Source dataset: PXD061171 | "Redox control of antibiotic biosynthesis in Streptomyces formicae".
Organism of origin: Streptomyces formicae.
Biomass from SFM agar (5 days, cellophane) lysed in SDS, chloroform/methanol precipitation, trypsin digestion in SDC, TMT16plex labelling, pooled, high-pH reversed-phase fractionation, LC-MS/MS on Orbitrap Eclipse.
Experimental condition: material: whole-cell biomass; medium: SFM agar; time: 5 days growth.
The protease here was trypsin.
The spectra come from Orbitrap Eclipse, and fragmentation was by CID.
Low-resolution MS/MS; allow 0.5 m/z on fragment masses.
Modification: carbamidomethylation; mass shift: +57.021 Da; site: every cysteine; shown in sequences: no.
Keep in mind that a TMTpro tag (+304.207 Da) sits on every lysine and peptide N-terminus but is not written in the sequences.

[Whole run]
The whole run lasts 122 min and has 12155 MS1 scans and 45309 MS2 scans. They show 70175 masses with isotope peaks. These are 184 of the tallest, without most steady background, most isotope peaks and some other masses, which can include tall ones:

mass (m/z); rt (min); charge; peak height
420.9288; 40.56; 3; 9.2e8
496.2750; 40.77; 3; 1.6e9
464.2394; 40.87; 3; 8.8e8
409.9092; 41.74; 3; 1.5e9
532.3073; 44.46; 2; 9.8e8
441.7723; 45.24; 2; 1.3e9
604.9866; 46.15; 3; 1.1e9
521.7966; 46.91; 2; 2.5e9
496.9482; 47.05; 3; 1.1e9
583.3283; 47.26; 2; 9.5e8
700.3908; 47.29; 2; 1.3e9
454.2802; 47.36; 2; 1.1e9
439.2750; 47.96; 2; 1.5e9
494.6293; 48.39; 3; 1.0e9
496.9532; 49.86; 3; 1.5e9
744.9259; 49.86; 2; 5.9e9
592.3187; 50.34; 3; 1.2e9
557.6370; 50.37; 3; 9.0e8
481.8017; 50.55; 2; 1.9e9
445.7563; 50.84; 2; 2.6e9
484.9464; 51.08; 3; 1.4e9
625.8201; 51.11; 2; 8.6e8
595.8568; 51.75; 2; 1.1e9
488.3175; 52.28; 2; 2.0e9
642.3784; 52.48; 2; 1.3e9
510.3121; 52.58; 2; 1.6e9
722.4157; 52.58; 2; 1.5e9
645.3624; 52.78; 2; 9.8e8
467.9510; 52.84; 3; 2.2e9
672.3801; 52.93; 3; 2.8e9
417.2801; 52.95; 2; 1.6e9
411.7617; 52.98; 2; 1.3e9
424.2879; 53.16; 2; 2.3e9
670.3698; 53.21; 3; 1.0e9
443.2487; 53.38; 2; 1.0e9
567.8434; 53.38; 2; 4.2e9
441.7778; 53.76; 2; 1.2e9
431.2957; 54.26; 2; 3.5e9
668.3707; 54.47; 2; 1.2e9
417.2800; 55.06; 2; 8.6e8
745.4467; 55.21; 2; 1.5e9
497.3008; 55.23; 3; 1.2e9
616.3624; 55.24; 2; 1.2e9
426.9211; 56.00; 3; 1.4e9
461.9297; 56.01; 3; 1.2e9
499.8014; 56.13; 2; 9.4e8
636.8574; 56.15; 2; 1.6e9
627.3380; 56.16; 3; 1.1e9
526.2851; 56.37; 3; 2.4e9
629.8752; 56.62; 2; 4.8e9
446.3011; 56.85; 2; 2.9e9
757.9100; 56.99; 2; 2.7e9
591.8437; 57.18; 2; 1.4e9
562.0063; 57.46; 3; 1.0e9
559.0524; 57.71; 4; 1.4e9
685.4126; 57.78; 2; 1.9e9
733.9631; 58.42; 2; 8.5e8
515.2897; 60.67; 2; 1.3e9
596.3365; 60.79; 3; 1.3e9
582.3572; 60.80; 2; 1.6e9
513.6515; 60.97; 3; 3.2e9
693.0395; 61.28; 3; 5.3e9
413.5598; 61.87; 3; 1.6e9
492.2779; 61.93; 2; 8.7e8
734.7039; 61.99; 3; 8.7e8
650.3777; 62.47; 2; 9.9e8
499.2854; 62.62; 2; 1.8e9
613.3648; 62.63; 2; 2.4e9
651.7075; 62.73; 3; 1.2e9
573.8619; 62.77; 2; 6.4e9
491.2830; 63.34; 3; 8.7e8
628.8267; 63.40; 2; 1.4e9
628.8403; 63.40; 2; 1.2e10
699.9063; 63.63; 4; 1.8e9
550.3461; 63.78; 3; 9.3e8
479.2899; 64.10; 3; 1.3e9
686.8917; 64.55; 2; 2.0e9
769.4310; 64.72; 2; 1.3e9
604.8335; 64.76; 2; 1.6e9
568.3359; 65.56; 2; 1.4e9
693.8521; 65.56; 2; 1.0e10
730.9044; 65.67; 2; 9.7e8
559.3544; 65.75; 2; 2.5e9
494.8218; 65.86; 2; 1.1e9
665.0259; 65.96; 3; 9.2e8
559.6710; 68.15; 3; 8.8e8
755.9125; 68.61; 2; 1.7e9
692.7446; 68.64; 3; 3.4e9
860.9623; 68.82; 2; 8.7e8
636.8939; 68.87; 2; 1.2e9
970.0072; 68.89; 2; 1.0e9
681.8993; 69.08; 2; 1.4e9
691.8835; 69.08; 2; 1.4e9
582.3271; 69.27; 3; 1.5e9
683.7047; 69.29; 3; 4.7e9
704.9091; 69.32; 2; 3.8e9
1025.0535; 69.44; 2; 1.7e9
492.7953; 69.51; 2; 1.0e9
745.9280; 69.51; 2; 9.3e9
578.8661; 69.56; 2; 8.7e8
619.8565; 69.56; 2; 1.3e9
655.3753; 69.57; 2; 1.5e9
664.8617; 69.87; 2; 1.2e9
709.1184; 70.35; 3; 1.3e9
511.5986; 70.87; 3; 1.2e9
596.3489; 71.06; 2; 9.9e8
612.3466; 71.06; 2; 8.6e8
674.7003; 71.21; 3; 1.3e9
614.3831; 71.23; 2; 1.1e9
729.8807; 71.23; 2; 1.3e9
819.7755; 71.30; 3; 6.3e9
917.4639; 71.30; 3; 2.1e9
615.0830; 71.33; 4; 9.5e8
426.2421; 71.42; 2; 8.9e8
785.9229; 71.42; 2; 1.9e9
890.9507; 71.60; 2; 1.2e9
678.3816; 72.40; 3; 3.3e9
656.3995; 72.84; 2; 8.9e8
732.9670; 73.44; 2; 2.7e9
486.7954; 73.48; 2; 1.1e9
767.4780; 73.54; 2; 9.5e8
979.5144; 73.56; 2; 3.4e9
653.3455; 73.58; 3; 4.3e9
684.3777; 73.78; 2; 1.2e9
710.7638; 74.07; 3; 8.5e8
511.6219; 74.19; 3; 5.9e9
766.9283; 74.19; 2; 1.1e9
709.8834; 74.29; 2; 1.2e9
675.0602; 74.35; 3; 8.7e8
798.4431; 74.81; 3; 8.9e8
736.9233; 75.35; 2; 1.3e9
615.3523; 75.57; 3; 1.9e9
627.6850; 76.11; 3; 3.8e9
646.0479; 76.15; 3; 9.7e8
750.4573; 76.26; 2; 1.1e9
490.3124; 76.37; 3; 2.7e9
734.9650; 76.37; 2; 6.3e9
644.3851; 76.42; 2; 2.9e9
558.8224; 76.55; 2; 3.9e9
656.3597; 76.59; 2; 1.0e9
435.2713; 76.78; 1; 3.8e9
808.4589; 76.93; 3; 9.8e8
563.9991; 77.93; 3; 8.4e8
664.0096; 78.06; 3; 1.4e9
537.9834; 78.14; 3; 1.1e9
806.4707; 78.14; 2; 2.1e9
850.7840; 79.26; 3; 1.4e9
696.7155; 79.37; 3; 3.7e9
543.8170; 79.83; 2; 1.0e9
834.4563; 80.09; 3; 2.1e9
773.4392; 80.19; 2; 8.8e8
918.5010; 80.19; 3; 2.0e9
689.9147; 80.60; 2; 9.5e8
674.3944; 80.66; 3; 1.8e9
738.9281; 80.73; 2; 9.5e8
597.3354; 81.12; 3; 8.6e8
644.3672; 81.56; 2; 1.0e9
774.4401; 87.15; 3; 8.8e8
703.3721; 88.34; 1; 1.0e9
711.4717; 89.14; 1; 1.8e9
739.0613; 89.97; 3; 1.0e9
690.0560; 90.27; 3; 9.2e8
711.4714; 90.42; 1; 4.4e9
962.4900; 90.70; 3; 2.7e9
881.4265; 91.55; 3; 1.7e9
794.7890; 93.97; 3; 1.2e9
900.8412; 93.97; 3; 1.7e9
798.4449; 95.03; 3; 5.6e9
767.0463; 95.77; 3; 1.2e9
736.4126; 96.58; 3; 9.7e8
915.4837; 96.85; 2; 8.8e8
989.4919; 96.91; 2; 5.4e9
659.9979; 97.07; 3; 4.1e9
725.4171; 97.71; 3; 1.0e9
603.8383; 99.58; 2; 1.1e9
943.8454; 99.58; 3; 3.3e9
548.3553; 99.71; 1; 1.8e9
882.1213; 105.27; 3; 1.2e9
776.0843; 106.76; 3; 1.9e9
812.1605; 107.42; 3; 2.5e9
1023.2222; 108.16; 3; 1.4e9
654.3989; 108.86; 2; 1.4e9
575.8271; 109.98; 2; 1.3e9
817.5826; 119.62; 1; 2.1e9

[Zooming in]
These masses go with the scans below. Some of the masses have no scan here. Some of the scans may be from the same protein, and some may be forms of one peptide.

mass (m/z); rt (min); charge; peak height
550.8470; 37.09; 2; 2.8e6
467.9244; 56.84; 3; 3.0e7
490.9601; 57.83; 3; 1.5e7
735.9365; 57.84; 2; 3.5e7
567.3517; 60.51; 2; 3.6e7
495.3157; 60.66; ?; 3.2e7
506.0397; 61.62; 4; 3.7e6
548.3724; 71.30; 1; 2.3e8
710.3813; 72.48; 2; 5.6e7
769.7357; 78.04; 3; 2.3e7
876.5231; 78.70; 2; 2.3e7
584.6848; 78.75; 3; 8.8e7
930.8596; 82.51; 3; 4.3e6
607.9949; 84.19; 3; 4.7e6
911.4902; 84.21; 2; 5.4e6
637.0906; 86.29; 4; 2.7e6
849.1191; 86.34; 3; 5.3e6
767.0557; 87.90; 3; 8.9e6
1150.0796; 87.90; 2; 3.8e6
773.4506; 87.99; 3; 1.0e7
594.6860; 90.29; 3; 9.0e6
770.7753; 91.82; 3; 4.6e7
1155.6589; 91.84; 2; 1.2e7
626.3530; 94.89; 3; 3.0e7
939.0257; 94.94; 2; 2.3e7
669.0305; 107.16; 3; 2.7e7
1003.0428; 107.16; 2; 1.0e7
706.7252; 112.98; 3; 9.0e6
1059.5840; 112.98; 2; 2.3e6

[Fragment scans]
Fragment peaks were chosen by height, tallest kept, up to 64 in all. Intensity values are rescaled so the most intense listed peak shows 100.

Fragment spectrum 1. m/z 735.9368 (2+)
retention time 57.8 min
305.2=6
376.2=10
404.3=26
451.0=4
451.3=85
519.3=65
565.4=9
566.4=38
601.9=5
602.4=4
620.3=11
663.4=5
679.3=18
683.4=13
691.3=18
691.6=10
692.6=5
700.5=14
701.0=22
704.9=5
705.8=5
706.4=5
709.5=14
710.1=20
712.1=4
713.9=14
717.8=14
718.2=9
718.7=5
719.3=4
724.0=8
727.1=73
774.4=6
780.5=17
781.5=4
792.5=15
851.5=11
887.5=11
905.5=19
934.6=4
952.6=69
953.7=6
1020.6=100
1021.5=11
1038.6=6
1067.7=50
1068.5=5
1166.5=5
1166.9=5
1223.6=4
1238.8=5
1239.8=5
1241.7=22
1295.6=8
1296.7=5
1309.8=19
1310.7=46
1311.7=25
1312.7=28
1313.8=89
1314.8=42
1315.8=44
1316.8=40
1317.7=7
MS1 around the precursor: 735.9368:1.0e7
Proposed peptides:
* VDTATIDK (0.99)
Protein: Elongation factor P (efp, A0A291Q3W2)
Ions assigned:
| m/z | ion |
|---|---|
| 1020.6 | b7 |
| 451.3 | y1 |
| 727.1 | prec-H2O^2 |
| 952.6 | y6 |
| 519.3 | b2 |
| 1067.7 | y7 |
| 566.4 | y2 |
| 404.3 | b1 |
| 905.5 | b6 |
| 679.3 | y3 |
| 691.3 | b4 |
| 780.5 | y4 |
| 792.5 | b5 |
| 887.5 | b6-H2O |
| 851.5 | y5 |
| 620.3 | b3 |
| 1021.5 | b7 13C |
| 376.2 | a1 |
| 953.7 | y6 13C |
| 774.4 | b5-H2O |
| 1068.5 | y7 13C |
| 663.4 | a4 |
| 602.4 | b3-H2O |
| 934.6 | y6-H2O |
| 781.5 | y4 13C |

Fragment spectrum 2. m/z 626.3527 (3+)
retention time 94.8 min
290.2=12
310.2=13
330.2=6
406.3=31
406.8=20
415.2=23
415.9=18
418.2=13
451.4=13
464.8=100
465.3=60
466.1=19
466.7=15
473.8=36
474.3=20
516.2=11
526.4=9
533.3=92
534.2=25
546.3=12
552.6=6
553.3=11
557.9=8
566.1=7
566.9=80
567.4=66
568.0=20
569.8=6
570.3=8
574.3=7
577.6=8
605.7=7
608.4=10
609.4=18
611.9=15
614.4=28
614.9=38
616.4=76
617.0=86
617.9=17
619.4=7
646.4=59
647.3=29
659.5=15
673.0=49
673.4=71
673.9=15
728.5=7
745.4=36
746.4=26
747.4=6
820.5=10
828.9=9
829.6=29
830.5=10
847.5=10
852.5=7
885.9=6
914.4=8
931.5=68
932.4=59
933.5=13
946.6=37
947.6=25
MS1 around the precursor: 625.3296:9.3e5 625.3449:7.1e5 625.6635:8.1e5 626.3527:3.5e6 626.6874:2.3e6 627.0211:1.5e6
Proposed peptides:
* GLAISTVWVLDQDR (0.99)
Protein: Putative lyase (KY5_4499, A0A291QDE0)
Ions assigned:
| m/z | ion |
|---|---|
| 464.8 | b7-H2O^2 |
| 533.3 | y4 |
| 616.4 | b9^2 |
| 931.5 | y7 |
| 646.4 | y5 |
| 673.0 | b10^2 |
| 946.6 | b7 |
| 473.8 | b7^2 |
| 745.4 | y6 |
| 647.3 | y5 13C |
| 829.6 | b6-H2O |
| 534.2 | y4 13C |
| 947.6 | b7 13C |
| 659.5 | b4 |
| 418.2 | y3 |
| 290.2 | y2 |
| 546.3 | b3 |
| 516.2 | y4-NH3 or y8^2 |
| 847.5 | b6 |
| 830.5 | b6-H2O 13C |
| 914.4 | y7-NH3 |
| 852.5 | b13^2 |
| 330.2 | b4^2 |

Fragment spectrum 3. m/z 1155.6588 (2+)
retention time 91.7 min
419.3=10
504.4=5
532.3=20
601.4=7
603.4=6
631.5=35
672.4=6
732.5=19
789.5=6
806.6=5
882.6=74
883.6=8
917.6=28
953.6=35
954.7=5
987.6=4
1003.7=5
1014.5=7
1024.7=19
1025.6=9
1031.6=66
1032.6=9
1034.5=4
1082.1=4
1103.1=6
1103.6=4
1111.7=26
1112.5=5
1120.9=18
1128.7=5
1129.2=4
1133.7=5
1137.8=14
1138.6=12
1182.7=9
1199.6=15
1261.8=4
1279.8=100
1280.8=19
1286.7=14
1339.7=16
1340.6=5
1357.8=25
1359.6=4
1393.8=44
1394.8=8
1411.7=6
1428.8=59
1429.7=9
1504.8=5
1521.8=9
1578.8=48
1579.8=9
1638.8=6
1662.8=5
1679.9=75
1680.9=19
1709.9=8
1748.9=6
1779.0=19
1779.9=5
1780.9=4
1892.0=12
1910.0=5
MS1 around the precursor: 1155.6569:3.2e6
Proposed peptides:
* NLVTGQNPASAAPLAAELLR (0.99)
Protein: ThiJ/PfpI family protein (KY5_0470, A0A291Q1V6)
Ions assigned:
| m/z | ion |
|---|---|
| 1279.8 | y13 |
| 1679.9 | y17 |
| 882.6 | y8 |
| 1031.6 | b7 |
| 1428.8 | b12 |
| 1578.8 | y16 |
| 1393.8 | y14 |
| 631.5 | b3 |
| 953.6 | y9 |
| 917.6 | b6 |
| 1111.7 | y11 |
| 1357.8 | b11 |
| 532.3 | b2 |
| 1280.8 | y13 13C |
| 1680.9 | y17 13C |
| 1779.0 | y18 |
| 732.5 | b4 |
| 1024.7 | y10 |
| 1339.7 | b11-H2O |
| 1199.6 | b9 |
| 1286.7 | b10 |
| 1892.0 | y19 or b17-H2O |
| 419.3 | b1 |
| 1429.7 | b12 13C |
| 1182.7 | y12 or b9-NH3 |
| 1032.6 | b7 13C |
| 1521.8 | y15 |
| 1025.6 | y10 13C |
| 1579.8 | y16 13C |
| 1394.8 | y14 13C |
| 1709.9 | b15 |
| 883.6 | y8 13C |
| 1014.5 | b7-NH3 |
| 601.4 | y5 |
| 1411.7 | b12-NH3 |
| 1638.8 | b14 |
| 789.5 | b5 |
| 672.4 | y6 |
| 603.4 | a3 |
| 1779.9 | y18 13C |
| 1112.5 | y11 13C |
| 504.4 | a2 |
| 1003.7 | a7 |
| 1910.0 | b17 |
| 1504.8 | y15-NH3 |
| 1662.8 | y17-NH3 |
| 954.7 | y9 13C |
| 1128.7 | b8 |
| 1261.8 | y13-H2O |

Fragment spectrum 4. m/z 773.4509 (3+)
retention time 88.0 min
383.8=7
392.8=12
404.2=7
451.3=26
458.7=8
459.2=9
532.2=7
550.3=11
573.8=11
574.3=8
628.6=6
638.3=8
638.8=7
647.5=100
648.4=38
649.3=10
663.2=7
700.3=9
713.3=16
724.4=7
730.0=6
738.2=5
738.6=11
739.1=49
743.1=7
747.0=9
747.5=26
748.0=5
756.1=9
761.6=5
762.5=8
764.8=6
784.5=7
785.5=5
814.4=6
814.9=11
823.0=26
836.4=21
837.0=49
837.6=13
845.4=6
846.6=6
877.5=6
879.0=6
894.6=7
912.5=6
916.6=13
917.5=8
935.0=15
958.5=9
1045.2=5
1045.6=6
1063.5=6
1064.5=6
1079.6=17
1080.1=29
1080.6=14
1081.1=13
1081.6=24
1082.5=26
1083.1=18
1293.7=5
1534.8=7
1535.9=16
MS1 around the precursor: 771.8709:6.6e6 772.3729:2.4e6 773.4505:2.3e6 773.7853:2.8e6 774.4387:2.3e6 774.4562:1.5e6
Proposed peptides:
* VEAGLAAFTELQHPVK (0.99)
Protein: ThiJ/PfpI family protein (KY5_0470, A0A291Q1V6)
Ions assigned:
| m/z | ion |
|---|---|
| 647.5 | y3 |
| 648.4 | y3 13C |
| 451.3 | y1 |
| 836.4 | b13^2 |
| 935.0 | b15^2 |
| 916.6 | b7 |
| 392.8 | y4^2 |
| 550.3 | y2 |
| 573.8 | b9-H2O^2 |
| 958.5 | y15^2 |
| 917.5 | b7 13C |
| 894.6 | y5-H2O |
| 1534.8 | b12 |
| 404.2 | b1 |
| 784.5 | y4 |
| 912.5 | y5 |
| 845.4 | b6 |
| 628.6 | y8^2 |
| 1045.6 | b8-H2O |
| 1063.5 | b8 |
| 1293.7 | b10 |

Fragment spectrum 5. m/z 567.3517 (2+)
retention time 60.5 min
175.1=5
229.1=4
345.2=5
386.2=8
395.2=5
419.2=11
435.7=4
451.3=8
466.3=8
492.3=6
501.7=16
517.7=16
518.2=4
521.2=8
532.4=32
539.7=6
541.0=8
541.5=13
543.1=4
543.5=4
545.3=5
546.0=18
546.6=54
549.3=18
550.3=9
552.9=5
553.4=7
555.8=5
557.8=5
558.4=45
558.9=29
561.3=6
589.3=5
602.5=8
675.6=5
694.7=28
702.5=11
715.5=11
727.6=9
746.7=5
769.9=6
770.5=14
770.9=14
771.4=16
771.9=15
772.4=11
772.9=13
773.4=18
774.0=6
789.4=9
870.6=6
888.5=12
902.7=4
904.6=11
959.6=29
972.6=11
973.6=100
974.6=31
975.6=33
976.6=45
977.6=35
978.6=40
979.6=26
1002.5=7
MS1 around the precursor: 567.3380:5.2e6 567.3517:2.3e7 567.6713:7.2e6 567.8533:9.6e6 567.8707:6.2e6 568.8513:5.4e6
Proposed peptides:
* NLGLSVAR (0.99)
Protein: ABC transporter ATP-binding protein (KY5_2386c, A0A291Q7J4)
Ions assigned:
| m/z | ion |
|---|---|
| 558.4 | prec-H2O^2 |
| 532.4 | b2 |
| 959.6 | b7 |
| 771.4 | b5-H2O |
| 888.5 | b6 |
| 419.2 | b1 |
| 702.5 | b4 |
| 715.5 | y7 |
| 789.4 | b5 |
| 602.5 | y6 |
| 870.6 | b6-H2O |
| 561.3 | a3 |
| 545.3 | y5 |
| 589.3 | b3 |
| 175.1 | y1 |
| 345.2 | y3 |
| 229.1 | y2-NH3 |

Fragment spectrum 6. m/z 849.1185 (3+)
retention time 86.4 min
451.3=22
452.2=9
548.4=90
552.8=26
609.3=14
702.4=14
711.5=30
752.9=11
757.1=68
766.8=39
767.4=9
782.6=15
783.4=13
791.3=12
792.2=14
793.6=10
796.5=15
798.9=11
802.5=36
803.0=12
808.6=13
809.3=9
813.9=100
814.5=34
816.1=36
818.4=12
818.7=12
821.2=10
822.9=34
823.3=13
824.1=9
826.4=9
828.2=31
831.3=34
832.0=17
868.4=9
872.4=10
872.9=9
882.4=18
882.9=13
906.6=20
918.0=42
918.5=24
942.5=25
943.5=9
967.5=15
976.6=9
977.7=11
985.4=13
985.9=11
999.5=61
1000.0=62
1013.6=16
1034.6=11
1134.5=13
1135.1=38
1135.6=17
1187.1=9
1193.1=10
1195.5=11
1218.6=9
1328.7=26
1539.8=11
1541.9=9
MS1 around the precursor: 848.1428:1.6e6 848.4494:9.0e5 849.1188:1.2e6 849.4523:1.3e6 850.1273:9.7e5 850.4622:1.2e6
Proposed peptides:
* YITGVEHIWEACAYPK (0.98)
Protein: Asparagine--tRNA ligase related protein (KY5_0488c, A0A291Q1Z2)
Ions assigned:
| m/z | ion |
|---|---|
| 548.4 | y2 |
| 1000.0 | b14^2 |
| 918.0 | b13^2 |
| 766.8 | b10^2 |
| 802.5 | b11^2 |
| 711.5 | y3 |
| 552.8 | b7^2 |
| 1328.7 | y8 |
| 942.5 | y5 |
| 451.3 | y1 |
| 882.4 | b12^2 |
| 1013.6 | y6 |
| 967.5 | b6 |
| 782.6 | y4 |
| 609.3 | b8^2 |
| 702.4 | b9^2 |
| 793.6 | b11-H2O^2 |
| 943.5 | y5 13C |
| 452.2 | y1 13C |

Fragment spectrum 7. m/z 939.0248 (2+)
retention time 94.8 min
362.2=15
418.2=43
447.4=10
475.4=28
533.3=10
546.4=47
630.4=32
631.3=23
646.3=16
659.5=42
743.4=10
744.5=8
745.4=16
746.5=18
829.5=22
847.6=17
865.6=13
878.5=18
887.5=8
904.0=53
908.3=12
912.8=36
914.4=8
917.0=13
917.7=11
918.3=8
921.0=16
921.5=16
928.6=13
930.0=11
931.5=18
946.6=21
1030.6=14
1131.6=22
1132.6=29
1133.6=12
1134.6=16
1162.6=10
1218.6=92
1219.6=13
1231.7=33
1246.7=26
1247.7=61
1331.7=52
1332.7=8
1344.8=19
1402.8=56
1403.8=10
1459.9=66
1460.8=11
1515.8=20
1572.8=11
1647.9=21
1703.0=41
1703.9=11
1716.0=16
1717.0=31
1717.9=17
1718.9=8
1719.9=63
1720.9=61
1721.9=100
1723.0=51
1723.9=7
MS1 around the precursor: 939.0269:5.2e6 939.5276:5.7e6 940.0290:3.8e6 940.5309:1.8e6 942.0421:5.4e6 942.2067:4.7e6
Same neutral mass as scan 2, at another charge and at about the same time. Shared peaks include that scan's b4, b6, b7, y3, y4, y5, y6 and y7.
Proposed peptides:
* GLAISTVWVLDQDR (0.99)
Protein: Putative lyase (KY5_4499, A0A291QDE0)
Ions assigned:
| m/z | ion |
|---|---|
| 1218.6 | y10 |
| 1459.9 | b11 |
| 1402.8 | y12 |
| 1331.7 | y11 |
| 546.4 | b3 |
| 418.2 | y3 |
| 659.5 | b4 |
| 1703.0 | b13 |
| 1231.7 | b9 |
| 1132.6 | b8 |
| 475.4 | b2 |
| 829.5 | b6-H2O |
| 1131.6 | y9 |
| 946.6 | b7 |
| 1515.8 | y13 |
| 1344.8 | b10 |
| 746.5 | b5 |
| 931.5 | y7 |
| 847.6 | b6 |
| 646.3 | y5 |
| 745.4 | y6 |
| 362.2 | b1 |
| 1030.6 | y8 |
| 928.6 | b7-H2O |
| 1219.6 | y10 13C |
| 1133.6 | b8 13C |
| 1460.8 | b11 13C |
| 930.0 | prec-H2O^2 |
| 1703.9 | b13 13C |
| 447.4 | a2 |
| 533.3 | y4 |
| 1403.8 | y12 13C |
| 914.4 | y7-NH3 |
| 1332.7 | y11 13C |

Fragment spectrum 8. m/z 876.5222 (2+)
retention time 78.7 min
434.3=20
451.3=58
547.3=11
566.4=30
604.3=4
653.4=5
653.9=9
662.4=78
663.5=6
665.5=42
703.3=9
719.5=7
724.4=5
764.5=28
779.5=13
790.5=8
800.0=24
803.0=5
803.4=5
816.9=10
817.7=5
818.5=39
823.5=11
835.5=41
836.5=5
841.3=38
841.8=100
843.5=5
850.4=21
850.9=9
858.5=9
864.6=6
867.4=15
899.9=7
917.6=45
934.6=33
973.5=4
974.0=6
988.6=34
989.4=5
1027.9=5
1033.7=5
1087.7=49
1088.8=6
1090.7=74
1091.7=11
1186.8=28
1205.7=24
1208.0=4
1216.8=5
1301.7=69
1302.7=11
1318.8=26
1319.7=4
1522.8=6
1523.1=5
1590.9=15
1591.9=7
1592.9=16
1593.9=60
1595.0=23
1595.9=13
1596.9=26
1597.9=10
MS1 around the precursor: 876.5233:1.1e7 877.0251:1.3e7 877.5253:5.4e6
Proposed peptides:
* EIDGVVAVVDK (0.99)
Protein: Inosine-5'-monophosphate dehydrogenase (KY5_7218, A0A291QL50)
Ions assigned:
| m/z | ion |
|---|---|
| 662.4 | b3 |
| 1090.7 | y8 |
| 1301.7 | b10 |
| 451.3 | y1 |
| 1087.7 | b8 |
| 917.6 | b6 |
| 665.5 | y3 |
| 835.5 | y5 |
| 818.5 | b5 |
| 988.6 | b7 |
| 934.6 | y6 |
| 566.4 | y2 |
| 764.5 | y4 |
| 1186.8 | b9 |
| 1318.8 | y10 |
| 1205.7 | y9 |
| 434.3 | b1 |
| 867.4 | prec-H2O^2 |
| 547.3 | b2 |
| 1091.7 | y8 13C |
| 1302.7 | b10 13C |
| 790.5 | a5 |
| 719.5 | b4 |
| 1088.8 | b8 13C |
| 663.5 | b3 13C |
| 1033.7 | y7 |
| 989.4 | b7 13C |
| 836.5 | y5 13C |
| 817.7 | y5-H2O |
| 1319.7 | y10 13C |

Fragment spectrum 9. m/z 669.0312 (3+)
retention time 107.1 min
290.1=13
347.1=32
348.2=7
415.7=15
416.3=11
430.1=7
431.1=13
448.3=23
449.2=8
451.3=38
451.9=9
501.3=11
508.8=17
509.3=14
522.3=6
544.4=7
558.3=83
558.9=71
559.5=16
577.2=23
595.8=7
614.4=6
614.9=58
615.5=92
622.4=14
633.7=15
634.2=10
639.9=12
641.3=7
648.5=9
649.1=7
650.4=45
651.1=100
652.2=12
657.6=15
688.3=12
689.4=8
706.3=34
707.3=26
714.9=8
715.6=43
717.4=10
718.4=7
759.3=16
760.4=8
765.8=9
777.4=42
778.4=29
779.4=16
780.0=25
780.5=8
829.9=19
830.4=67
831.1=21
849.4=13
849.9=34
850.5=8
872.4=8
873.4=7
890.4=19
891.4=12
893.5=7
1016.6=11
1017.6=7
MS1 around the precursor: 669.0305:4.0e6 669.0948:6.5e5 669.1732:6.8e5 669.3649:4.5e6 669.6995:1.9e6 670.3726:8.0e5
Proposed peptides:
* GIELLADVLAEETGDR (0.99)
Protein: Transcriptional regulator, TetR family (KY5_3891c, A0A291QB22)
Ions assigned:
| m/z | ion |
|---|---|
| 558.3 | b8^2 |
| 614.9 | b9^2 |
| 650.4 | b10^2 |
| 777.4 | y7 |
| 451.3 | b6^2 |
| 706.3 | y6 |
| 347.1 | y3 |
| 577.2 | y5 |
| 448.3 | y4 |
| 890.4 | y8 |
| 829.9 | b13^2 |
| 759.3 | y7-H2O |
| 290.1 | y2 |
| 891.4 | y8 13C |
| 688.3 | y6-H2O |
| 1016.6 | b7 |
| 717.4 | b4 |
| 765.8 | y14^2 |
| 872.4 | y8-H2O |
| 449.2 | y4 13C |
| 714.9 | b11^2 |
| 1017.6 | b7 13C |
| 430.1 | y4-H2O |

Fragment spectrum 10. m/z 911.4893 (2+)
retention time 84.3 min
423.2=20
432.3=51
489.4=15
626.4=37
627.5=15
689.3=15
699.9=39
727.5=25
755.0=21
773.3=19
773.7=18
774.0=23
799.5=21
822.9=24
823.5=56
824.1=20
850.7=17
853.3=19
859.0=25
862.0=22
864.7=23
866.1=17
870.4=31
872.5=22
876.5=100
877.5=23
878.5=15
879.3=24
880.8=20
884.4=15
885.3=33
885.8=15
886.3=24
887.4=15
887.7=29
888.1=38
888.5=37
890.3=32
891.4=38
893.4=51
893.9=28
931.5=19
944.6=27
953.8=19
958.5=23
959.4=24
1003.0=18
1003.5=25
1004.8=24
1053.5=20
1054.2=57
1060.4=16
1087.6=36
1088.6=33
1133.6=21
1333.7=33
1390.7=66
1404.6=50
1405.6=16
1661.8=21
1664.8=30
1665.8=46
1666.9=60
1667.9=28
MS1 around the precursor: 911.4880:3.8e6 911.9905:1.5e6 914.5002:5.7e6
Proposed peptides:
* LACLELEAADSGIR (0.85)
Protein: Glutaryl-CoA dehydrogenase (KY5_1637c, A0A291Q586)
Ions assigned:
| m/z | ion |
|---|---|
| 1390.7 | b10 |
| 432.3 | y4 |
| 1404.6 | y13 |
| 891.4 | b5 |
| 1333.7 | y12 |
| 1133.6 | b7 |
| 931.5 | y9 |
| 1060.4 | y10 |
| 1405.6 | y13 13C |
| 689.3 | y7 |
| 489.4 | b2 |

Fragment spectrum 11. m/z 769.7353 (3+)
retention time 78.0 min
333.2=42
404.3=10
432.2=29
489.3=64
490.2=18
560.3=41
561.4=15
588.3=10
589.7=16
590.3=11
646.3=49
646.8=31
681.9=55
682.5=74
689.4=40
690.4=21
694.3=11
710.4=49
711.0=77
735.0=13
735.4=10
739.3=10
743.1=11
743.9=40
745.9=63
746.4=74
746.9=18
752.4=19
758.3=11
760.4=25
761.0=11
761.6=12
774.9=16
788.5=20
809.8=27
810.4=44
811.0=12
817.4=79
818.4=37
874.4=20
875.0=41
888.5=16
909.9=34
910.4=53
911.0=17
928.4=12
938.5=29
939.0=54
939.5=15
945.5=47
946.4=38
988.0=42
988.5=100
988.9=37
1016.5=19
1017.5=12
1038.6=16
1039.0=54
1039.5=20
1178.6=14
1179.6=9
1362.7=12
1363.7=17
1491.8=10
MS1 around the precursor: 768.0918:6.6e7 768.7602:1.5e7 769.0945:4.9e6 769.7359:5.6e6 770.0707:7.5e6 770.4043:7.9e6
Proposed peptides:
* VALTVDCDLAGAGAEAGVTGR (0.99)
Protein: Uncharacterized protein (KY5_6578, A0A291QJB1)
Ions assigned:
| m/z | ion |
|---|---|
| 988.5 | b18^2 |
| 817.4 | y9 |
| 489.3 | y5 |
| 745.9 | b12^2 |
| 681.9 | b10^2 |
| 939.0 | b17^2 |
| 1039.0 | b19^2 |
| 910.4 | b16^2 |
| 710.4 | b11^2 |
| 945.5 | y11 |
| 333.2 | y3 |
| 560.3 | y6 |
| 689.4 | y7 |
| 818.4 | y9 13C |
| 432.2 | y4 |
| 809.8 | y17^2 or b14^2 |
| 760.4 | y8 |
| 690.4 | y7 13C |
| 788.5 | b5 |
| 874.4 | b15^2 |
| 1016.5 | y12 |
| 490.2 | y5 13C |
| 774.9 | b13^2 |
| 888.5 | y10 |
| 561.4 | y6 13C |
| 1178.6 | b8 |
| 1362.7 | b10 |
| 928.4 | y11-NH3 |
| 1017.5 | y12 13C |
| 404.3 | b1 |
| 588.3 | b3 |
| 1179.6 | b8 13C |

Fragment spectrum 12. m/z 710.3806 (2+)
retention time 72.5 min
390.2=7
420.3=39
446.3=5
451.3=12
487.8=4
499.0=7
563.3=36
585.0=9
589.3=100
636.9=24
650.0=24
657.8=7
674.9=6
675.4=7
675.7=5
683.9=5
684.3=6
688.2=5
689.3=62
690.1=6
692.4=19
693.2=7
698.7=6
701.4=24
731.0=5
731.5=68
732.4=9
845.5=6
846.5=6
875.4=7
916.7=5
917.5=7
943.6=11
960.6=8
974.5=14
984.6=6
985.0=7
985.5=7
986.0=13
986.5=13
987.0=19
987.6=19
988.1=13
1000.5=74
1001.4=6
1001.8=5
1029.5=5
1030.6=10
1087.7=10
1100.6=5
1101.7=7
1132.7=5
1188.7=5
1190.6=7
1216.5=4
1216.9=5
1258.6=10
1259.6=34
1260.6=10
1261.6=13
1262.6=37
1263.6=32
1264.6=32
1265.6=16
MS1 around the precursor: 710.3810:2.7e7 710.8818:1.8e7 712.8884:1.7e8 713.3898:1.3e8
Proposed peptides:
* DGPDWVLTGR (0.99)
Protein: Glutaryl-CoA dehydrogenase (KY5_1637c, A0A291Q586)
Ions assigned:
| m/z | ion |
|---|---|
| 1000.5 | y9 |
| 731.5 | y6 |
| 689.3 | b4 |
| 420.3 | b1 |
| 701.4 | prec-H2O^2 |
| 974.5 | b6 |
| 943.6 | y8 |
| 1087.7 | b7 |
| 732.4 | y6 13C |
| 875.4 | b5 |
| 1001.4 | y9 13C |
| 846.5 | y7 |
| 1188.7 | b8 |
| 446.3 | y4 |

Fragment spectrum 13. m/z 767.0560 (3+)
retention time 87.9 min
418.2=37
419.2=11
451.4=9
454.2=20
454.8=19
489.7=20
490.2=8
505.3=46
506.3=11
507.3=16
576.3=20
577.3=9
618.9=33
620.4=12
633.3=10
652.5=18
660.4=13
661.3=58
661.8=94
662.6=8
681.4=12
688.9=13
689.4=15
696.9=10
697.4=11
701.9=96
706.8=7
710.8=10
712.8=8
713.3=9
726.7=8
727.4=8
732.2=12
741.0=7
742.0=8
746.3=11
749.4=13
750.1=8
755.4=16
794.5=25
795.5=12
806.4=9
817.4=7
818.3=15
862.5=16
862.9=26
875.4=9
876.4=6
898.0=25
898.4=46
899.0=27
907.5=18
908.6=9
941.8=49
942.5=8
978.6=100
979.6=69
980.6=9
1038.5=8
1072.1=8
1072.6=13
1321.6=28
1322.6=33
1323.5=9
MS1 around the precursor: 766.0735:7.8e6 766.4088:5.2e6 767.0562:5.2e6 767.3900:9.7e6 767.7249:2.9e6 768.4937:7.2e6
Proposed peptides:
* NFDLLAPEGYGELASGGER (0.99)
Protein: Asparagine--tRNA ligase related protein (KY5_0488c, A0A291Q1Z2)
Ions assigned:
| m/z | ion |
|---|---|
| 978.6 | b6 |
| 979.6 | b6 13C |
| 661.3 | y13^2 |
| 941.8 | b15^2 |
| 505.3 | y5 |
| 898.4 | b14^2 |
| 418.2 | y4 |
| 1321.6 | y13 |
| 862.9 | b13^2 |
| 794.5 | b4 |
| 576.3 | y6 |
| 907.5 | b5 |
| 689.4 | y7 |
| 818.3 | y8 |
| 681.4 | b3 |
| 795.5 | b4 13C |
| 506.3 | y5 13C |
| 696.9 | y14^2 |
| 875.4 | y9 |
| 908.6 | b5 13C |
| 577.3 | y6 13C |
| 806.4 | b12^2 |
| 1038.5 | y10 |
| 876.4 | y9 13C |

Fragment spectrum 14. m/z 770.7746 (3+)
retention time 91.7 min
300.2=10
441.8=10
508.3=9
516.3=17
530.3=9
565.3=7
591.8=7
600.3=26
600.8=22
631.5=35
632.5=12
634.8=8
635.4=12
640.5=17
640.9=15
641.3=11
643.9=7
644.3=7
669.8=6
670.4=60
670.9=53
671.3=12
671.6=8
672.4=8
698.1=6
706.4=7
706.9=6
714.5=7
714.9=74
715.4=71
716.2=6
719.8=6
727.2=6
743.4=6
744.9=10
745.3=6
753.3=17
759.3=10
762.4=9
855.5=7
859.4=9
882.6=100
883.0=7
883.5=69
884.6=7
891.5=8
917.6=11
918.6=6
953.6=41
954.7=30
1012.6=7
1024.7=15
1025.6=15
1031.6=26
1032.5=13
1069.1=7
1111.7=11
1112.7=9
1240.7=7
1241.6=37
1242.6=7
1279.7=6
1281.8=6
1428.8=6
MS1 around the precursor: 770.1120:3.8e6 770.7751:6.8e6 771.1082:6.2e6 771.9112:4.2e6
Same neutral mass as scan 3, at another charge and at about the same time. Recurring here: that scan's b7, b12, y6, y8, y9, y10, y11 and y13.
Proposed peptides:
* NLVTGQNPASAAPLAAELLR (0.99)
Protein: ThiJ/PfpI family protein (KY5_0470, A0A291Q1V6)
Ions assigned:
| m/z | ion |
|---|---|
| 882.6 | y8 |
| 714.9 | b12^2 |
| 670.4 | b11-H2O^2 |
| 953.6 | y9 |
| 631.5 | b3 |
| 954.7 | y9 13C |
| 1031.6 | b7 |
| 600.3 | b9^2 |
| 516.3 | b7^2 |
| 640.5 | y13^2 |
| 1024.7 | y10 |
| 1032.5 | b7 13C |
| 632.5 | b3 13C |
| 917.6 | b6 |
| 1111.7 | y11 |
| 441.8 | y8^2 |
| 530.3 | y4 |
| 1112.7 | y11 13C |
| 672.4 | y6 |
| 591.8 | y12^2 |
| 855.5 | b15^2 |
| 1012.6 | b18^2 |
| 643.9 | b10^2 |
| 714.5 | b4-H2O |
| 1428.8 | b12 |
| 1279.7 | y13 |
| 918.6 | b6 13C |

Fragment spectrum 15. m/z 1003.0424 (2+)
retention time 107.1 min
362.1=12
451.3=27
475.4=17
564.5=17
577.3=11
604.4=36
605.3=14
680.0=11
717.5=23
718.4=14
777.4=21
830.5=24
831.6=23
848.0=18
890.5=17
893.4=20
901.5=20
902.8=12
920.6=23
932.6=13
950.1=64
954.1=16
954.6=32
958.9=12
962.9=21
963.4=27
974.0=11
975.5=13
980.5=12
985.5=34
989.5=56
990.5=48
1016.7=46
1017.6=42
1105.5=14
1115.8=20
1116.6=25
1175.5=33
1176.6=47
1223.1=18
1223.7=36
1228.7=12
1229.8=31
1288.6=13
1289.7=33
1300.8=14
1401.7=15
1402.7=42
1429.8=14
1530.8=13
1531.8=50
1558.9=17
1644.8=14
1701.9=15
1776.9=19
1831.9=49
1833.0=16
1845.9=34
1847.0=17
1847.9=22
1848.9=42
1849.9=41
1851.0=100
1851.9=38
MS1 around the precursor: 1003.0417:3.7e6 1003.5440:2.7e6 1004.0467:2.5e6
Same neutral mass as scan 9, in a different charge state and at about the same time. Recurring here: that scan's b4, b7, y5, y7 and y8.
Proposed peptides:
* GIELLADVLAEETGDR (0.99)
Protein: Transcriptional regulator, TetR family (KY5_3891c, A0A291QB22)
Ions assigned:
| m/z | ion |
|---|---|
| 989.5 | y9 |
| 1016.7 | b7 |
| 604.4 | b3 |
| 1175.5 | y11 |
| 830.5 | b5 |
| 717.5 | b4 |
| 777.4 | y7 |
| 1115.8 | b8 |
| 901.5 | b6 |
| 475.4 | b2 |
| 890.5 | y8 |
| 1401.7 | y13 |
| 605.3 | b3 13C |
| 718.4 | b4 13C |
| 1530.8 | y14 |
| 1288.6 | y12 |
| 1228.7 | b9 |
| 362.1 | b1 |
| 577.3 | y5 |

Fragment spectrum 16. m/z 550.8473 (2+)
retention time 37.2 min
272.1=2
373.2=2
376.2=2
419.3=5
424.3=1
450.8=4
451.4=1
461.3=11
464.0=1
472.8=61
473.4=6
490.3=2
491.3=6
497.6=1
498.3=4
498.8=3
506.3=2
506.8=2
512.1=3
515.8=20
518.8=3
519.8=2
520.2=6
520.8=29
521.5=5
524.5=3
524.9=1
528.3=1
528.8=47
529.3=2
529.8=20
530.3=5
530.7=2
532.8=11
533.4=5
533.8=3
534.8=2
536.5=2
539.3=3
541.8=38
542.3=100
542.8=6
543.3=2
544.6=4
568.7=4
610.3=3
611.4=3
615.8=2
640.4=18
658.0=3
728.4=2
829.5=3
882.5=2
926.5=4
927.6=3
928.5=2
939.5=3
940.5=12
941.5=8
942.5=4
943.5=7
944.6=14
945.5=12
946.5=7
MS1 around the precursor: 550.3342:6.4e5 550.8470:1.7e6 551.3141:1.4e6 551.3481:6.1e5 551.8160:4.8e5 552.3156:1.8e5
Proposed peptides:
* PIGRTPR (0.50)
* RPGLTPR (0.10)
Ions assigned for the leading candidate:
| m/z | ion |
|---|---|
| 542.3 | prec-H2O^2 |
| 926.5 | b6 |
| 829.5 | b5 |
| 529.3 | y4 |
| 272.1 | y2 |

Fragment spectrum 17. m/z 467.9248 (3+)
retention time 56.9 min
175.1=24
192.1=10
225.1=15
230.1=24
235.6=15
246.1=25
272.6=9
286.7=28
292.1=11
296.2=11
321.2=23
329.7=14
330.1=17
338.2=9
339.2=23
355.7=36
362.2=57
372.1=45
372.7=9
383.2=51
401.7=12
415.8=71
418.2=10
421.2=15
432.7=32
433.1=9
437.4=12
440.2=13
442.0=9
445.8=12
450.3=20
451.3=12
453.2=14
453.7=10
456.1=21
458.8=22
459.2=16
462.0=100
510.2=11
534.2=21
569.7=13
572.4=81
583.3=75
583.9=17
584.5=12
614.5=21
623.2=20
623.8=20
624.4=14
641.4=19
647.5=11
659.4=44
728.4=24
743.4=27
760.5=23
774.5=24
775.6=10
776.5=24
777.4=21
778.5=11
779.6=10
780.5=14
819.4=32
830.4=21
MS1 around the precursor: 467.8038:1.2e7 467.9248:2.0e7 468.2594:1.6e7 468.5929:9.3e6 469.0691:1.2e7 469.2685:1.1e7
Proposed peptides:
* GPLSCLSHAR (0.99)
Protein: Glutaryl-CoA dehydrogenase (KY5_1637c, A0A291Q586)
Ions assigned:
| m/z | ion |
|---|---|
| 462.0 | prec-H2O^3 |
| 572.4 | b3 |
| 583.3 | y5 |
| 415.8 | y7^2 |
| 362.2 | b1 |
| 383.2 | y3 |
| 372.1 | y6^2 |
| 659.4 | b4 |
| 819.4 | b5 |
| 743.4 | y6 |
| 246.1 | y2 |
| 175.1 | y1 |
| 614.5 | b9^2 |
| 830.4 | y7 |
| 641.4 | b4-H2O |
| 459.2 | b2 |
| 453.2 | y4-NH3 |
| 292.1 | y5^2 |
| 510.2 | b7^2 |

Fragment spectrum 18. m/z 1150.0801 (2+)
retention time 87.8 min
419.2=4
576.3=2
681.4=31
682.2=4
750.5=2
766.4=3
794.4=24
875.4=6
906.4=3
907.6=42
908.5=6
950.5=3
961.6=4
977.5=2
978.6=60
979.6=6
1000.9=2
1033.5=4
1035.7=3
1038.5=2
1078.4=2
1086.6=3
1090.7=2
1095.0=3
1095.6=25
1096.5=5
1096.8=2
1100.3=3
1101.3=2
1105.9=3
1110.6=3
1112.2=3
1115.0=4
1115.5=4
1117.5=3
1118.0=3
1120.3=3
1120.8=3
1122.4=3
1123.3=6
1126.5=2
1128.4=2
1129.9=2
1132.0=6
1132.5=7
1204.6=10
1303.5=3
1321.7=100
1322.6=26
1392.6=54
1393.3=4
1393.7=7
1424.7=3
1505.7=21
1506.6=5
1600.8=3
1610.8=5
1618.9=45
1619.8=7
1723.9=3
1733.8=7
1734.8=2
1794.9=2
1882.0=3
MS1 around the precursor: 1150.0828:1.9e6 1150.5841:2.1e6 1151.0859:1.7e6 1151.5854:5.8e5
Same neutral mass as scan 13, at another charge and at about the same time. Recurring here: scan 13's b3, b4, b5, b6, y6, y9, y10 and y13.
Proposed peptides:
* NFDLLAPEGYGELASGGER (0.99)
Protein: Asparagine--tRNA ligase related protein (KY5_0488c, A0A291Q1Z2)
Ions assigned:
| m/z | ion |
|---|---|
| 1321.7 | y13 |
| 978.6 | b6 |
| 1392.6 | y14 |
| 1618.9 | y16 |
| 907.6 | b5 |
| 681.4 | b3 |
| 1322.6 | y13 13C |
| 1095.6 | y11 |
| 794.4 | b4 |
| 1505.7 | y15 |
| 1204.6 | b8 |
| 1619.8 | y16 13C |
| 1733.8 | y17 |
| 908.5 | b5 13C |
| 875.4 | y9 |
| 979.6 | b6 13C |
| 1096.5 | y11 13C |
| 1610.8 | b12 |
| 1506.6 | y15 13C |
| 419.2 | b1 |
| 682.2 | b3 13C |
| 961.6 | b6-NH3 |
| 1303.5 | y13-H2O |
| 1600.8 | y16-H2O |
| 1723.9 | b13 |
| 1882.0 | b15 |
| 766.4 | a4 |
| 1424.7 | b10 |
| 1734.8 | y17 13C |
| 1038.5 | y10 |
| 1794.9 | b14 |
| 1078.4 | y11-NH3 |
| 576.3 | y6 |

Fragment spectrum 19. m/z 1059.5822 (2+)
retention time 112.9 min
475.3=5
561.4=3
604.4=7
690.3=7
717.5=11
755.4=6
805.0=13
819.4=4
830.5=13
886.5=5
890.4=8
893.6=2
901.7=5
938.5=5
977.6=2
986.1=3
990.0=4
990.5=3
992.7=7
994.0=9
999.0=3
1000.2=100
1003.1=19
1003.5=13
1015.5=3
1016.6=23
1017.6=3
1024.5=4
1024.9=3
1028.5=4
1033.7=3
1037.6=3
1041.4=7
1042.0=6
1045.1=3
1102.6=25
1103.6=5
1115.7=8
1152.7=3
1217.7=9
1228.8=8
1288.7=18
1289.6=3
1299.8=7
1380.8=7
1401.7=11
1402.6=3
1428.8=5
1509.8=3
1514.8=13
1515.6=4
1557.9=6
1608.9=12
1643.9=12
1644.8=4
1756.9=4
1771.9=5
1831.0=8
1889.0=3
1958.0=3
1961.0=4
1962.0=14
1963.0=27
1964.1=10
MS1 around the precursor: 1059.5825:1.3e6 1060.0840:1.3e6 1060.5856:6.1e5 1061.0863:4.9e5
Against scan 9, this peptide measures about 113.08 Da heavier. Shared peaks include that scan's b4 and b7. Moved by the same mass: that scan's y4 to 561.4 (y5 here), y5 to 690.3 (y6 here), y6 to 819.4 (y7 here), y7 to 890.4 (y8 here), y8 to 1003.5 (y9 here).
Proposed peptides:
* GIELLADVLAEETGDRL (0.99)
Protein: Transcriptional regulator, TetR family (KY5_3891c, A0A291QB22)
Ions assigned:
| m/z | ion |
|---|---|
| 1102.6 | y10 |
| 1016.6 | b7 |
| 1288.7 | y12 |
| 1514.8 | y14 |
| 1003.5 | y9 |
| 830.5 | b5 |
| 1643.9 | y15 |
| 717.5 | b4 |
| 1401.7 | y13 |
| 994.0 | b16^2 |
| 1217.7 | y11 |
| 1831.0 | b15 |
| 1115.7 | b8 |
| 1228.8 | b9 |
| 890.4 | y8 |
| 1299.8 | b10 |
| 690.3 | y6 |
| 604.4 | b3 |
| 1557.9 | b12 |
| 1428.8 | b11 |
| 1103.6 | y10 13C |
| 901.7 | b6 |
| 475.3 | b2 |
| 1515.6 | y14 13C |
| 1756.9 | y16 |
| 1644.8 | y15 13C |
| 819.4 | y7 |
| 1017.6 | b7 13C |
| 1402.6 | y13 13C |
| 1289.6 | y12 13C |
| 561.4 | y5 |

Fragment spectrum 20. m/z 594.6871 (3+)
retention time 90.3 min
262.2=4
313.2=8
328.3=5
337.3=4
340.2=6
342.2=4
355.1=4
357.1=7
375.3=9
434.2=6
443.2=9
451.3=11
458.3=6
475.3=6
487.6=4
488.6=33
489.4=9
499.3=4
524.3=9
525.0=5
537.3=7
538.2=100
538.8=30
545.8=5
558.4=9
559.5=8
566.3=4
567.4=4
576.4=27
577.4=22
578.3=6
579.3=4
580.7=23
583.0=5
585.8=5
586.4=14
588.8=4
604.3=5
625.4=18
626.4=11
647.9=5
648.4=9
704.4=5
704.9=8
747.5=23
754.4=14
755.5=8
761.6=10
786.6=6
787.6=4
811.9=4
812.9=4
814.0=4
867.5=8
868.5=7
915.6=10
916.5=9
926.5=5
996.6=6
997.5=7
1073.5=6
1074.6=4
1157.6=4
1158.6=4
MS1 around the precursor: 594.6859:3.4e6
Proposed peptides:
* VATPLELEHLLSR (0.99)
Protein: Leucine-responsive regulatory protein, regulator for leucine (Or lrp) regulon and high-affinity branched-chain amino acid transport system (KY5_1167c, A0A291Q3W3)
Ions assigned:
| m/z | ion |
|---|---|
| 488.6 | y4 |
| 576.4 | b3 |
| 625.4 | y5 |
| 754.4 | y6 |
| 915.6 | b6 |
| 375.3 | y3 |
| 558.4 | b3-H2O |
| 867.5 | y7 |
| 755.5 | y6 13C |
| 313.2 | y5^2 |
| 996.6 | y8 |
| 786.6 | b5 |
| 434.2 | y7^2 |
| 475.3 | b2 |
| 647.9 | b9^2 |
| 1157.6 | b8 |
| 262.2 | y2 |

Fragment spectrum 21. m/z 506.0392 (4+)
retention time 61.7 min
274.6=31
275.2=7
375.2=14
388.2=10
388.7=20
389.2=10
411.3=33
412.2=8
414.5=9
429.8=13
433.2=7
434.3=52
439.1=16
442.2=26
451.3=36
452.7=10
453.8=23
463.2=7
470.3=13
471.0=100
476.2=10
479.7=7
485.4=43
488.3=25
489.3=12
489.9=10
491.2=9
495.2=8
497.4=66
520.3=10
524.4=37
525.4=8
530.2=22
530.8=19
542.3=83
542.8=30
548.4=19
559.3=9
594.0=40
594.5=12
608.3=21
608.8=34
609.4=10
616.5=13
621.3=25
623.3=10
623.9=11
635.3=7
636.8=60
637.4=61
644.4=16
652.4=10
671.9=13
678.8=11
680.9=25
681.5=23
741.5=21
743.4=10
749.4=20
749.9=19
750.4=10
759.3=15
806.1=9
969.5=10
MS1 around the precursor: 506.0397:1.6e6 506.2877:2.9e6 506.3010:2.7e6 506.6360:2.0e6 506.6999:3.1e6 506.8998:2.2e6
Proposed peptides:
* AWGERPLTGPQLHVR (0.99)
Protein: Putative peptidase (KY5_5229c, A0A291QFF3)
Ions assigned:
| m/z | ion |
|---|---|
| 636.8 | b9^2 |
| 524.4 | y4 |
| 608.8 | b8^2 |
| 411.3 | y3 |
| 749.4 | y6 |
| 452.7 | b5^2 |
| 652.4 | y5 |
| 806.1 | b12^2 |
| 559.3 | y10^2 |
| 412.2 | y3 13C |
| 525.4 | y4 13C |
| 635.3 | y5-NH3 |

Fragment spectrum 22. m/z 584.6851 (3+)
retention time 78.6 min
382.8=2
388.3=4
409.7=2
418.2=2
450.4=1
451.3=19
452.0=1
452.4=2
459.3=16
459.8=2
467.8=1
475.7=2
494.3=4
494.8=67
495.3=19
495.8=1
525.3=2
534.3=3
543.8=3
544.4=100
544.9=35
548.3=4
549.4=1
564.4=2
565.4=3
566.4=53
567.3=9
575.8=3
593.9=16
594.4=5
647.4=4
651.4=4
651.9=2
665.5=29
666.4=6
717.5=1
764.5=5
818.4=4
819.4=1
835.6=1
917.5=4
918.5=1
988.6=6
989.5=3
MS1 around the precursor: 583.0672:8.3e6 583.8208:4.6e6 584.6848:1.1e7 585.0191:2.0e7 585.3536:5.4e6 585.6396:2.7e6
The same neutral mass as scan 8, in a different charge state and at about the same time. Shared peaks include scan 8's b5, b6, b7, y1, y2, y3, y4 and y5.
Proposed peptides:
* EIDGVVAVVDK (0.99)
Protein: Inosine-5'-monophosphate dehydrogenase (KY5_7218, A0A291QL50)
Ions assigned:
| m/z | ion |
|---|---|
| 544.4 | b8^2 |
| 494.8 | b7^2 |
| 566.4 | y2 |
| 665.5 | y3 |
| 451.3 | y1 |
| 593.9 | b9^2 |
| 567.3 | y2 13C |
| 988.6 | b7 |
| 666.4 | y3 13C |
| 764.5 | y4 |
| 548.3 | y2-H2O |
| 647.4 | y3-H2O |
| 818.4 | b5 |
| 917.5 | b6 |
| 989.5 | b7 13C |
| 418.2 | y5^2 |
| 549.4 | y2-H2O 13C |
| 918.5 | b6 13C |
| 835.6 | y5 |
| 819.4 | b5 13C |

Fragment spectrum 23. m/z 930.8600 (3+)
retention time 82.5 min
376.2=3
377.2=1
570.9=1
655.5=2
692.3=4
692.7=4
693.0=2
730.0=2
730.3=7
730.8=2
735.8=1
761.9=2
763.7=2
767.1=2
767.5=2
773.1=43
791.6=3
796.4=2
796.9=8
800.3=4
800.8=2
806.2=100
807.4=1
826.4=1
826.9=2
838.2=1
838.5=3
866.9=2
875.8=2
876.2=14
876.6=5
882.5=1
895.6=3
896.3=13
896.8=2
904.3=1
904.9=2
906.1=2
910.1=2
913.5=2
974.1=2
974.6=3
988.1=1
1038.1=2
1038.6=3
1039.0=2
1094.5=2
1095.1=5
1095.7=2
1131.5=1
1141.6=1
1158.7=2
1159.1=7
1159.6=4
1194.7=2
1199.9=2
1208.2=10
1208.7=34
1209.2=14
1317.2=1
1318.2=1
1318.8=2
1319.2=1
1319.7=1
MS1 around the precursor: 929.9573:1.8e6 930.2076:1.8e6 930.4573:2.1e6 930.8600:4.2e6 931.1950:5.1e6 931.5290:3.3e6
Proposed peptides:
* STGGTKPATLETGHQIQVPLF (0.85)
Protein: Elongation factor P (efp, A0A291Q3W2)
Ions assigned:
| m/z | ion |
|---|---|
| 806.2 | b18^3 |
| 773.1 | b17^3 |
| 1208.7 | b18^2 |
| 876.2 | b20^3 |
| 896.3 | b13-H2O^2 |
| 376.2 | y3 |
| 1038.6 | y9 |
| 1038.1 | b15^2 |
| 761.9 | b10^2 |
| 1094.5 | b16^2 |
| 377.2 | y3 13C |

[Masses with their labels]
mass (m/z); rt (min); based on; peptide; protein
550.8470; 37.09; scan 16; PIGRTPR (only a guess); -
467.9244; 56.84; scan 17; GPLSCLSHAR; Glutaryl-CoA dehydrogenase (A0A291Q586)
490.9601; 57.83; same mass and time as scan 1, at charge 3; VDTATIDK; efp
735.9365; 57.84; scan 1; VDTATIDK; efp
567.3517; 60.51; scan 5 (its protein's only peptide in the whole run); NLGLSVAR; ABC transporter ATP-binding protein (A0A291Q7J4) (rests on one peptide)
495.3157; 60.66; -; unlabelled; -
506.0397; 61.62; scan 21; AWGERPLTGPQLHVR; Putative peptidase (A0A291QFF3)
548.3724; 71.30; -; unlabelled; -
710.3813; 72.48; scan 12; DGPDWVLTGR; Glutaryl-CoA dehydrogenase (A0A291Q586)
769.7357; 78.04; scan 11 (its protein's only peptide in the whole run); VALTVDCDLAGAGAEAGVTGR; Uncharacterized protein (A0A291QJB1) (rests on one peptide)
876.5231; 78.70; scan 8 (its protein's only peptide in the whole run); EIDGVVAVVDK; Inosine-5'-monophosphate dehydrogenase (A0A291QL50) (rests on one peptide)
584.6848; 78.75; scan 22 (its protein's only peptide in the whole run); EIDGVVAVVDK; Inosine-5'-monophosphate dehydrogenase (A0A291QL50) (rests on one peptide)
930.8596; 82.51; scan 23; STGGTKPATLETGHQIQVPLF; efp
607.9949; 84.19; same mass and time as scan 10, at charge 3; LACLELEAADSGIR; Glutaryl-CoA dehydrogenase (A0A291Q586)
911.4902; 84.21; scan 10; LACLELEAADSGIR; Glutaryl-CoA dehydrogenase (A0A291Q586)
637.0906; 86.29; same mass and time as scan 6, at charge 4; YITGVEHIWEACAYPK; Asparagine--tRNA ligase related protein (A0A291Q1Z2)
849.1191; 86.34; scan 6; YITGVEHIWEACAYPK; Asparagine--tRNA ligase related protein (A0A291Q1Z2)
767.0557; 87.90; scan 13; NFDLLAPEGYGELASGGER; Asparagine--tRNA ligase related protein (A0A291Q1Z2)
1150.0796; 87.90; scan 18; NFDLLAPEGYGELASGGER; Asparagine--tRNA ligase related protein (A0A291Q1Z2)
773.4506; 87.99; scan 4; VEAGLAAFTELQHPVK; ThiJ/PfpI family protein (A0A291Q1V6)
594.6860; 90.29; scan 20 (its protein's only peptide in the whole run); VATPLELEHLLSR; Leucine-responsive regulatory protein, regulator for leucine (Or lrp) regulon and high-affinity branched-chain amino acid transport system (A0A291Q3W3) (rests on one peptide)
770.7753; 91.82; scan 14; NLVTGQNPASAAPLAAELLR; ThiJ/PfpI family protein (A0A291Q1V6)
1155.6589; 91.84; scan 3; NLVTGQNPASAAPLAAELLR; ThiJ/PfpI family protein (A0A291Q1V6)
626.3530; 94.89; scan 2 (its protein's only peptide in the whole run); GLAISTVWVLDQDR; Putative lyase (A0A291QDE0) (rests on one peptide)
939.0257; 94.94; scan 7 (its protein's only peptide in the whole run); GLAISTVWVLDQDR; Putative lyase (A0A291QDE0) (rests on one peptide)
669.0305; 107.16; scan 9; GIELLADVLAEETGDR; Transcriptional regulator, TetR family (A0A291QB22)
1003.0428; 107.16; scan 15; GIELLADVLAEETGDR; Transcriptional regulator, TetR family (A0A291QB22)
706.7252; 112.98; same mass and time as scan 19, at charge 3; GIELLADVLAEETGDRL; Transcriptional regulator, TetR family (A0A291QB22)
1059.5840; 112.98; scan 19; GIELLADVLAEETGDRL; Transcriptional regulator, TetR family (A0A291QB22)

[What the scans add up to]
- Scans 1 and 23: 2 peptides of Elongation factor P (efp, A0A291Q3W2). These scans cover residues 61-68 and 146-166 of its 188 residues.
- Scans 3, 4 and 14: 2 peptides of ThiJ/PfpI family protein (KY5_0470, A0A291Q1V6). These scans cover residues 76-91 and 209-228 of its 231 residues.
- Scans 6, 13 and 18: 2 peptides of Asparagine--tRNA ligase related protein (KY5_0488c, A0A291Q1Z2). These scans cover residues 244-262 and 310-325 of its 332 residues.
- Scans 9, 15 and 19: 2 peptides of Transcriptional regulator, TetR family (KY5_3891c, A0A291QB22). These scans cover residues 133-149 of its 208 residues.
- Scans 10, 12 and 17: 3 peptides of Glutaryl-CoA dehydrogenase (KY5_1637c, A0A291Q586). These scans cover residues 91-104, 164-173 and 248-257 of its 398 residues.